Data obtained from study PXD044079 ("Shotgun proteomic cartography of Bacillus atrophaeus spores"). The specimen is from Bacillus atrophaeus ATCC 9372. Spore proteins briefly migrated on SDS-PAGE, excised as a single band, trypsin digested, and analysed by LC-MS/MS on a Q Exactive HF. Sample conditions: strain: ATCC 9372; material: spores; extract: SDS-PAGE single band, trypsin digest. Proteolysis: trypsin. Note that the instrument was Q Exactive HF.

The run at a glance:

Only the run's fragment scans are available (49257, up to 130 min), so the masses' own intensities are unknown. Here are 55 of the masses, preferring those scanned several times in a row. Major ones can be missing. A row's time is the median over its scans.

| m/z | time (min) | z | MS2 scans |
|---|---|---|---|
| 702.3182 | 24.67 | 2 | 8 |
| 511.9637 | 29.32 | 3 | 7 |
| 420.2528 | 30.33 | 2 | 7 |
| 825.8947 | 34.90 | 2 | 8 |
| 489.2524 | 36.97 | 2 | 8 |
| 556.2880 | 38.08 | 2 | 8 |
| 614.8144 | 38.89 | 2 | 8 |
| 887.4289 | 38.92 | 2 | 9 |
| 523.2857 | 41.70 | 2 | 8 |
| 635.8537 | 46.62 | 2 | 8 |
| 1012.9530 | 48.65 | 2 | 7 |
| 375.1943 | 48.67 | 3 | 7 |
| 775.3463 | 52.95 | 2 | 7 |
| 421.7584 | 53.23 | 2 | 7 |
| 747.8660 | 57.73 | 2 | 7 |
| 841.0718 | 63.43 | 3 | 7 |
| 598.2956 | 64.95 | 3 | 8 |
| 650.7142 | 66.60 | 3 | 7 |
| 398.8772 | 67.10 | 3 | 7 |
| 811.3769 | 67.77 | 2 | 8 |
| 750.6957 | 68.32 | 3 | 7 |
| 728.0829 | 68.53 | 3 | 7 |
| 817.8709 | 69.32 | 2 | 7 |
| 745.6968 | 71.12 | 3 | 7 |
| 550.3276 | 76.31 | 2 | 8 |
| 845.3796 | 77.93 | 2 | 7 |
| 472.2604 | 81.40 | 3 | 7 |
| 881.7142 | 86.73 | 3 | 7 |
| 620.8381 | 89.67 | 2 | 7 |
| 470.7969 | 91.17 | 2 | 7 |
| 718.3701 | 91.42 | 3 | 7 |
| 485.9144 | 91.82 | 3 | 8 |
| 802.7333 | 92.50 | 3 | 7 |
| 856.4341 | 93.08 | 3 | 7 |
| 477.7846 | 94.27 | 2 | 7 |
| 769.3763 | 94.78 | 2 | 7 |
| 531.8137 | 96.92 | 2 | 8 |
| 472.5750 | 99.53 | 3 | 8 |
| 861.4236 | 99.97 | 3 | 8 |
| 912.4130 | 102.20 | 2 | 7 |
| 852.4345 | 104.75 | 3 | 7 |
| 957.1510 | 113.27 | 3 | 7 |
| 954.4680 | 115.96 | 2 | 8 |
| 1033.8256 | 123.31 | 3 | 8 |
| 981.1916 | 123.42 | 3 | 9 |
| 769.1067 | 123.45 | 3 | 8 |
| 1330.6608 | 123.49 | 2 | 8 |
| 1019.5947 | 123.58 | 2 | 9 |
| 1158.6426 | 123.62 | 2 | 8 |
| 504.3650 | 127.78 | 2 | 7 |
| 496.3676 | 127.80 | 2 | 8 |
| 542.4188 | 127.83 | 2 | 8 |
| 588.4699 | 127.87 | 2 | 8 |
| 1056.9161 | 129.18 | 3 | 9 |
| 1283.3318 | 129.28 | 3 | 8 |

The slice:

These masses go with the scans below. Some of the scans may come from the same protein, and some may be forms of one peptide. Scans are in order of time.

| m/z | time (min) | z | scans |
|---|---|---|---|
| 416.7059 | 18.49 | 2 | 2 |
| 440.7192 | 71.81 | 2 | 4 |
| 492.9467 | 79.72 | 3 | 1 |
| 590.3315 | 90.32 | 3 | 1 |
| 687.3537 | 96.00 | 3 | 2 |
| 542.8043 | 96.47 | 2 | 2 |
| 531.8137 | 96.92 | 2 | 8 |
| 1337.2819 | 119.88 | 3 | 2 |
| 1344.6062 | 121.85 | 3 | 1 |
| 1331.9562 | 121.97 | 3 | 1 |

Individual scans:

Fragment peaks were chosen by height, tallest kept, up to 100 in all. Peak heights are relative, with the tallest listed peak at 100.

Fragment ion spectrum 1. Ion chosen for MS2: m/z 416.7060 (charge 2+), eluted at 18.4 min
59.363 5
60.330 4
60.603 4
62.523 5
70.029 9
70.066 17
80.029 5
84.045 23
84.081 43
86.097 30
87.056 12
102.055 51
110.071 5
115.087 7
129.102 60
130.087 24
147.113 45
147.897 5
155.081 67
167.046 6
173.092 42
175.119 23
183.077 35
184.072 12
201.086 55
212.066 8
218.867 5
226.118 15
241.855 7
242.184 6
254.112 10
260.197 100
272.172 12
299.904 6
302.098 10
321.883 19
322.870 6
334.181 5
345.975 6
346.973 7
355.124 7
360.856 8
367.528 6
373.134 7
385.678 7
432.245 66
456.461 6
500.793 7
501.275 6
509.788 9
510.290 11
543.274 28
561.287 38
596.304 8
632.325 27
Candidates, best first:
  EAAEGDLK (confidence 99%)
Fragment assignments:
84.05: E-18 immonium
84.08: K-17 immonium
86.10: L/I immonium
102.06: a1
129.10: y1-18
130.09: y1-17
147.11: y1
173.09: a2
183.08: b2-18
201.09: b2
242.18: y2-18
254.11: b3-18
260.20: y2
302.10: internal-EGD
373.13: internal-AEGD
432.25: y4
543.27: y5-18
561.29: y5
632.33: y6

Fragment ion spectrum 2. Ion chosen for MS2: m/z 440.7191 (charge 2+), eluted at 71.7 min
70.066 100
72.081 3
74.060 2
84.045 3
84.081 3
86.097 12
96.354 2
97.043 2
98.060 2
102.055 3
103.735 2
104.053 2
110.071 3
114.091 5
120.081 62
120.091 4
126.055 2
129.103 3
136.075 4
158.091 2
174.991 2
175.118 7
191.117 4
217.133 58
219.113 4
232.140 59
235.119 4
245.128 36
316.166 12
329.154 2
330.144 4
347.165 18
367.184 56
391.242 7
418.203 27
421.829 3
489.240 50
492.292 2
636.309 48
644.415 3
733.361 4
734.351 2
Candidates, best first: unidentified

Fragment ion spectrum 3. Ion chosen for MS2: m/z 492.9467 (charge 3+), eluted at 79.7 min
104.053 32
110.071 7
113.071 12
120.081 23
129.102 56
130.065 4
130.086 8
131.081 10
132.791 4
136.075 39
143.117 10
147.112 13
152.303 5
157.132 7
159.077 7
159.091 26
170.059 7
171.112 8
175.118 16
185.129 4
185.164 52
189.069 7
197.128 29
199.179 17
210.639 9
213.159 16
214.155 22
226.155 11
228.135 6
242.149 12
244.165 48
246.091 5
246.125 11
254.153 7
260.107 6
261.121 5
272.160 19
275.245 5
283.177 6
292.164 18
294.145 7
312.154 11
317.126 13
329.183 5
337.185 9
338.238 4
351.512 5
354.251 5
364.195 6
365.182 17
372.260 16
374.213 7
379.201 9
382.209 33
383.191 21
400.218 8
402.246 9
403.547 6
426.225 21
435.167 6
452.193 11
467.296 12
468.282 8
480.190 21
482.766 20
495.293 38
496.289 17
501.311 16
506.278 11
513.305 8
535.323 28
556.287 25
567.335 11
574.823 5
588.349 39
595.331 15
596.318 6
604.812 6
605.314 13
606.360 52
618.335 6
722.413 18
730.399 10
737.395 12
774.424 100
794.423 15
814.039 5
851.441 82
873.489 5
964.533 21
Candidates, best first:
  QLSAILGGMAYKPK (confidence 99%)
Fragment assignments:
104.05: M immonium
129.10: y1-18
130.09: y1-17
131.08: internal-SA-28
136.08: Y immonium
143.12: internal-LG-28
147.11: y1
157.13: internal-AI-28
159.08: internal-SA
171.11: internal-LG
185.13: internal-AI
189.07: internal-GM
214.16: a2
226.16: y2-18
228.14: internal-LGG
242.15: b2
244.17: y2
246.09: internal-GGM
260.11: internal-GMA
272.16: internal-LSA
292.16: internal-YK
312.15: b3-17
317.13: internal-GGMA
329.18: b3
354.25: y3-18
372.26: y3
382.21: b4-18
383.19: b4-17
400.22: b4
426.23: y8(2+)
482.77: y9(2+)
495.29: b5-18
513.31: b5
535.32: y4
574.82: y11(2+)
606.36: y5
618.34: y12(2+)
722.41: b8-18
737.40: y6
794.42: y7
851.44: y8
964.53: y9

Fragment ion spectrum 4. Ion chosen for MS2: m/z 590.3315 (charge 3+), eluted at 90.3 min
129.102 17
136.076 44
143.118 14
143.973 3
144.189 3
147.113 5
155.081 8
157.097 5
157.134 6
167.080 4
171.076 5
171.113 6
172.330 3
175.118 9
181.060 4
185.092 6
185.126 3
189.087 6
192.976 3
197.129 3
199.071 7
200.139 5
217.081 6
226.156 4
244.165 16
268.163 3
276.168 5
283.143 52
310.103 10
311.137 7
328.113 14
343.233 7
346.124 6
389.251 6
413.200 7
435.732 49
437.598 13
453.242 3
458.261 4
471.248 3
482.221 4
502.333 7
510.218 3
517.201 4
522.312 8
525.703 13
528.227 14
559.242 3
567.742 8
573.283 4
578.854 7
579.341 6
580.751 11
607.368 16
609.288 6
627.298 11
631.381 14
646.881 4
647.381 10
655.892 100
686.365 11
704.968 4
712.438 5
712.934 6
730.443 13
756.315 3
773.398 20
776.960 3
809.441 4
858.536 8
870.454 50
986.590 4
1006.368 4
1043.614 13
Candidates, best first:
  ESELPGIGQKVEILTR (confidence 99%)
Fragment assignments:
175.12: y1
189.09: a2
199.07: b2-18
217.08: b2
268.16: internal-LPG
276.17: y2
328.11: b3-18
346.12: b3
389.25: y3
453.24: internal-PGIGQ
502.33: y4
522.31: y9(2+)
578.85: y10(2+)
607.37: y11(2+)
631.38: y5
646.88: y12-18(2+)
647.38: y12-17(2+)
655.89: y12(2+)
712.44: y13(2+)
712.93: y13(2+)+i
730.44: y6
776.96: y14(2+)
858.54: y7
986.59: y8
1043.61: y9
Looks chimeric with: YFPSIDDVPK (2+), giving y1 147.11, y2 244.17, b2 311.14, y3 343.23, y4 458.26, y5 573.28, y6 686.37, y7 773.40, y8 870.45

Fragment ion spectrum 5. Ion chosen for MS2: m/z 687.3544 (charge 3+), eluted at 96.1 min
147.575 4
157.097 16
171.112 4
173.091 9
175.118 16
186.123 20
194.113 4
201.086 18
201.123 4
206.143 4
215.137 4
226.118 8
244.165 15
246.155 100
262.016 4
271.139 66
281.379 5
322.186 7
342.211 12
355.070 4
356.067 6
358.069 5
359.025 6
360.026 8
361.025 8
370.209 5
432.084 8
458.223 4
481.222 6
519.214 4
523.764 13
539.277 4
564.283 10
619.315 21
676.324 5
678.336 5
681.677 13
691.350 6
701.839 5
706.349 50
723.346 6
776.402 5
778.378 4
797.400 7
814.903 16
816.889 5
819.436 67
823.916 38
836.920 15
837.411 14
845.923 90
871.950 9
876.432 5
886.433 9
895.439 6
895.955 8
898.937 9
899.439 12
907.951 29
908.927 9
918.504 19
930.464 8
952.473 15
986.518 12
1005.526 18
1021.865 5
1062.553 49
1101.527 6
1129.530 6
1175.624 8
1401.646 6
Candidates, best first: no reliable match

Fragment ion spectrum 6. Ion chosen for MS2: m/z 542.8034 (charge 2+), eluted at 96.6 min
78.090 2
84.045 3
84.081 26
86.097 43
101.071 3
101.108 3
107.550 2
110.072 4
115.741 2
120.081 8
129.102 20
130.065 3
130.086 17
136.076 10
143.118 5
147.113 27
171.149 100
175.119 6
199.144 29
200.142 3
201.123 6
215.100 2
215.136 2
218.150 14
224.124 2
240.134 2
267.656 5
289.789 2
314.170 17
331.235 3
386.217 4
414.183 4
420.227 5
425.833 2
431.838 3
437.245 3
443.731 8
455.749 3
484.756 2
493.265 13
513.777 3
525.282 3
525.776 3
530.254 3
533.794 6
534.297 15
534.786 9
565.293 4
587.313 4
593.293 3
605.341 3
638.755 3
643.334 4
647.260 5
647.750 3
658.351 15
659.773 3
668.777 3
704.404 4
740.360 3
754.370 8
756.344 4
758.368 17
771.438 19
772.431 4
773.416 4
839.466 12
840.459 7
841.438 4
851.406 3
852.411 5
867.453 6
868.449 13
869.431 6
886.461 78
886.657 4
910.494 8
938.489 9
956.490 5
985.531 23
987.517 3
Candidates, best first: unknown

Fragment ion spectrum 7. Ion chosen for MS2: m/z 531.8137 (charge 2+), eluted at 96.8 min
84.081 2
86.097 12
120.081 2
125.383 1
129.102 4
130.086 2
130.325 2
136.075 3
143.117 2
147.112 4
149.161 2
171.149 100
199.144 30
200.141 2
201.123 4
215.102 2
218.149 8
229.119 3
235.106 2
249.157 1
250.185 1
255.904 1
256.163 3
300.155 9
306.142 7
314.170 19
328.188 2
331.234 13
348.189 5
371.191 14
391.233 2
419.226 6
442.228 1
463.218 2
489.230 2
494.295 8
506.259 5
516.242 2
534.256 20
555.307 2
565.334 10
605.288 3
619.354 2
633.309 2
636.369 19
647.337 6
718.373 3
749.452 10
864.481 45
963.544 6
Candidates, best first:
  VVDLAAYIAK (confidence 99%)
Fragment assignments:
84.08: K-17 immonium
86.10: L/I immonium
129.10: y1-18
130.09: y1-17
136.08: Y immonium
147.11: y1
171.15: a2
199.14: b2
200.14: y2-18
201.12: y2-17
215.10: internal-VD
218.15: y2
229.12: internal-DL
235.11: internal-AY
256.16: internal-LAA
300.16: internal-DLA
306.14: internal-AAY
314.17: b3
328.19: internal-VDL
331.23: y3
348.19: internal-AYI
371.19: internal-DLAA
419.23: internal-LAAY
494.30: y4
565.33: y5
636.37: y6
749.45: y7
864.48: y8
963.54: y9

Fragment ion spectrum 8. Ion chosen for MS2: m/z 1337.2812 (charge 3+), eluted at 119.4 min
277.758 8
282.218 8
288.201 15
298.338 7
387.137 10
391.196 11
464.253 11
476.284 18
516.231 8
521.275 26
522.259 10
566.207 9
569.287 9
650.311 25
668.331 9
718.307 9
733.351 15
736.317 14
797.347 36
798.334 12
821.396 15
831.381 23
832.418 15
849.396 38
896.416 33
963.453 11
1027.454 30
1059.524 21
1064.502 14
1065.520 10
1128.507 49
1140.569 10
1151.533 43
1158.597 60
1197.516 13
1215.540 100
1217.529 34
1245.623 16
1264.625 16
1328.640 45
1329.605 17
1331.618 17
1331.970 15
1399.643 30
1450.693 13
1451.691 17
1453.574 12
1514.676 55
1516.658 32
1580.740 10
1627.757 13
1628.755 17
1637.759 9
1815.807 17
Candidates, best first:
  GILGYSEEPLVSGDYNGNQNSSTIDALSTMVM(ox)EGSMVK (confidence 90%)
Fragment assignments:
464.25: y4
521.28: y5
569.29: internal-PLVSGD
650.31: y6
733.35: y7-64
797.35: y7
821.40: a8
831.38: b8-18
832.42: y8-64
849.40: b8
896.42: y8
963.45: y9-64
1027.45: y9
1059.52: b10
1064.50: y20-17(2+)
1128.51: y10
1140.57: b11-18
1151.53: y11-64
1158.60: b11
1197.52: y11-18
1215.54: y11
1245.62: b12
1264.63: y12-64
1328.64: y12
1331.62: parent-17(3+)
1399.64: y13
1514.68: y14
1580.74: b15
1627.76: y15
1628.76: y15+i
1815.81: y17

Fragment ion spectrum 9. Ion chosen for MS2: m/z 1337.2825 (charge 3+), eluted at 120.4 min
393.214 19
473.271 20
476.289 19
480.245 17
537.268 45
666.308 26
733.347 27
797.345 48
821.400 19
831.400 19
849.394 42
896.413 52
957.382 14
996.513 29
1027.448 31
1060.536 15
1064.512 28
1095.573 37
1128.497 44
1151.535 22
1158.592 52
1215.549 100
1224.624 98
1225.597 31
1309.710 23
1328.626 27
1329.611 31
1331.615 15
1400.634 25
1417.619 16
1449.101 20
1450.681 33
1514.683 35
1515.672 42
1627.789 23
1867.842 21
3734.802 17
The same precursor as scan 8. A modification may sit on another residue here, which would move the fragments between the two sites. The peaks in common include that scan's y7, y8, y9, y10, y11, y12, y14 and y15.
Candidates, best first:
  GILGYSEEPLVSGDYNGNQNSSTIDALSTMVMEGSM(ox)VK (confidence 90%)
Fragment assignments:
393.21: y3
473.27: y5-64
480.25: y4
537.27: y5
666.31: y6
733.35: y7-64
797.35: y7
821.40: a8
831.40: b8-18
849.39: b8
896.41: y8
1027.45: y9
1128.50: y10
1151.54: y11-64
1158.59: b11
1215.55: y11
1328.63: y12
1331.62: parent-17(3+)
1417.62: y27-18(2+)
1450.68: y14-64
1514.68: y14
1627.79: y15

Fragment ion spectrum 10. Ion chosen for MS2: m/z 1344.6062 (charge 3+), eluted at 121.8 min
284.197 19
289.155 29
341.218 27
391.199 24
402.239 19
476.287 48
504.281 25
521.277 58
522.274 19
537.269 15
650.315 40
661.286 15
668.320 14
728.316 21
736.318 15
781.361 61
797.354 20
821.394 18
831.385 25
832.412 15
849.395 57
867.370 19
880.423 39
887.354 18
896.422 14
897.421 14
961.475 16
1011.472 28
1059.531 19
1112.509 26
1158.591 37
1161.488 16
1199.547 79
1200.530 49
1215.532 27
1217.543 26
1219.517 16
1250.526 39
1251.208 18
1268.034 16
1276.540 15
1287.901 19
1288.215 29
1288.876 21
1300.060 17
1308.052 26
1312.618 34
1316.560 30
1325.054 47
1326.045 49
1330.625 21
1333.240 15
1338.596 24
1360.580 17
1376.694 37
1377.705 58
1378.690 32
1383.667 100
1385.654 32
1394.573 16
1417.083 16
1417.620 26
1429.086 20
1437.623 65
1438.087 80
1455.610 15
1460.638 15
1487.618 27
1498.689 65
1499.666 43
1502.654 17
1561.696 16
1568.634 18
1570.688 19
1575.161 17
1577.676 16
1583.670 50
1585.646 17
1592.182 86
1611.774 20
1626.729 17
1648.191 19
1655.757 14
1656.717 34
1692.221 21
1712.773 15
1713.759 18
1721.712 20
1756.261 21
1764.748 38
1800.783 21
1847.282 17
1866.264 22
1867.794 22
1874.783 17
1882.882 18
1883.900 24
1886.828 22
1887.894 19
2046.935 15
Candidates, best first:
  GILGYSEEPLVSGDYNGNQNSSTIDALSTMVMEGSMVK with a potassium ion in place of a proton (+37.956 Da); the site is not settled (confidence 40%)
Fragment assignments:
284.20: b3
341.22: b4
476.29: a5
504.28: b5
521.28: y5
650.32: y6
781.36: y7
831.39: b8-18
849.40: b8
880.42: y8
1011.47: y9
1059.53: b10
1112.51: y10
1158.59: b11
1199.55: y11
1287.90: y36(3+)
1312.62: y12
1338.60: parent-18(3+)
1383.67: y13
1429.09: y27-17(2+)
1437.62: y27(2+)
1498.69: y14
1583.67: y30-17(2+)
1592.18: y30(2+)
1611.77: y15
1648.19: y31-17(2+)
1656.72: y31(2+)
1756.26: y33-17(2+)
1764.75: y33(2+)
1866.26: y35-17(2+)
1874.78: y35(2+)

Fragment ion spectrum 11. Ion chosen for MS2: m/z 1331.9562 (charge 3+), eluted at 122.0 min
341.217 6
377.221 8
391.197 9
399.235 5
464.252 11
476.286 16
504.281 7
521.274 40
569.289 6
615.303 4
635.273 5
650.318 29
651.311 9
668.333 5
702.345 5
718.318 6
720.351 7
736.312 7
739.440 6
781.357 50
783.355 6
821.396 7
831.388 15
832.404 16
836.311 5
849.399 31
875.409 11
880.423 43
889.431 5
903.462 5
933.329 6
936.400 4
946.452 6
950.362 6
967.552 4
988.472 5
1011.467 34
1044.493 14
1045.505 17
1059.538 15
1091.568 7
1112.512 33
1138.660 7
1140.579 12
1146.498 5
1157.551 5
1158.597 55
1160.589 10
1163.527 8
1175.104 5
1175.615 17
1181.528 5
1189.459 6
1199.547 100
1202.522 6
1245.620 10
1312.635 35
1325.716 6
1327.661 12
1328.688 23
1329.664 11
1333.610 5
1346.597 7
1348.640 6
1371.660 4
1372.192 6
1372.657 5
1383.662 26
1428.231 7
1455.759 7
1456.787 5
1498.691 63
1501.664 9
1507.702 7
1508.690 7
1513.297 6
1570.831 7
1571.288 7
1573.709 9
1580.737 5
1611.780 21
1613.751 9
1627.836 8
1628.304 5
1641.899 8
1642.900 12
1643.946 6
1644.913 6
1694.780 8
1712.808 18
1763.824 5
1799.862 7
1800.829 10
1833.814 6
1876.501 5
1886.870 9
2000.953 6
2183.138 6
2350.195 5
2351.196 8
Relative to scan 8, this peptide measures about 15.97 Da lighter. Recurring here: scan 8's b8, b10, b11, b12, b15, y4, y5 and y6. Moved by the same mass: scan 8's y7 to 781.36, y8 to 880.42, y9 to 1011.47, y10 to 1112.51, y11 to 1199.55.
Candidates, best first:
  GILGYSEEPLVSGDYNGNQNSSTIDALSTMVMEGSMVK (confidence 99%)
Fragment assignments:
341.22: b4
377.22: y3
464.25: y4
476.29: a5
504.28: b5
521.27: y5
569.29: internal-PLVSGD
650.32: y6
702.35: b7-18
720.35: b7
781.36: y7
831.39: b8-18
849.40: b8
880.42: y8
946.45: b9
1011.47: y9
1059.54: b10
1112.51: y10
1140.58: b11-18
1158.60: b11
1181.53: y11-18
1199.55: y11
1245.62: b12
1312.64: y12
1346.60: y25(2+)
1383.66: y13
1498.69: y14
1580.74: b15
1611.78: y15
1694.78: b16
1712.81: y16
1799.86: y17
1886.87: y18
2000.95: y19
Looks chimeric with: NKGVQLVLDAVLDYLPAPTDVEAIKGILPDSNEEVVR (3+), giving b4 399.24, b7 739.44, b9 967.55, y9 1044.49

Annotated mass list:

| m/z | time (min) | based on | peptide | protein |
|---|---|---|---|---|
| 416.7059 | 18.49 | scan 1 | EAAEGDLK | Glyceraldehyde-3-phosphate dehydrogenase (A0ABM5M1G9) |
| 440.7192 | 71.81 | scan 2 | unknown | - |
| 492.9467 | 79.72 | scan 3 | QLSAILGGMAYKPK | YrvC (A0ABM5LZA9) |
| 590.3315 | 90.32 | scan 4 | ESELPGIGQKVEILTR | YrvC (A0ABM5LZA9) |
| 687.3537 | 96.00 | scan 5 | unknown | - |
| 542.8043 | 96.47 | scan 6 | unknown | - |
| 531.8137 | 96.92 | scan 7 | VVDLAAYIAK | Glyceraldehyde-3-phosphate dehydrogenase (A0ABM5M1G9) |
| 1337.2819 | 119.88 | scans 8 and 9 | GILGYSEEPLVSGDYNGNQNSSTIDALSTMVM(ox)EGSMVK | Glyceraldehyde-3-phosphate dehydrogenase (A0ABM5M1G9) |
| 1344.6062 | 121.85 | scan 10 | GILGYSEEPLVSGDYNGNQNSSTIDALSTMVMEGSMVK, carrying a potassium ion in place of a proton (+37.956 Da) at an undetermined site (only a guess) | Glyceraldehyde-3-phosphate dehydrogenase (A0ABM5M1G9), if the peptide is right |
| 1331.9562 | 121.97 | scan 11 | GILGYSEEPLVSGDYNGNQNSSTIDALSTMVMEGSMVK | Glyceraldehyde-3-phosphate dehydrogenase (A0ABM5M1G9) |

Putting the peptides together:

- Scans 1, 7, 8, 9 and 11: 3 peptides of Glyceraldehyde-3-phosphate dehydrogenase (BATR1942_14955, A0ABM5M1G9). These scans cover residues 263-308 and 323-332 of its 335 residues. Scan 10 may belong here too.
- Scans 3 and 4: 2 peptides of YrvC (BATR1942_11550, A0ABM5LZA9). These scans cover residues 5-20 and 61-74 of its 165 residues.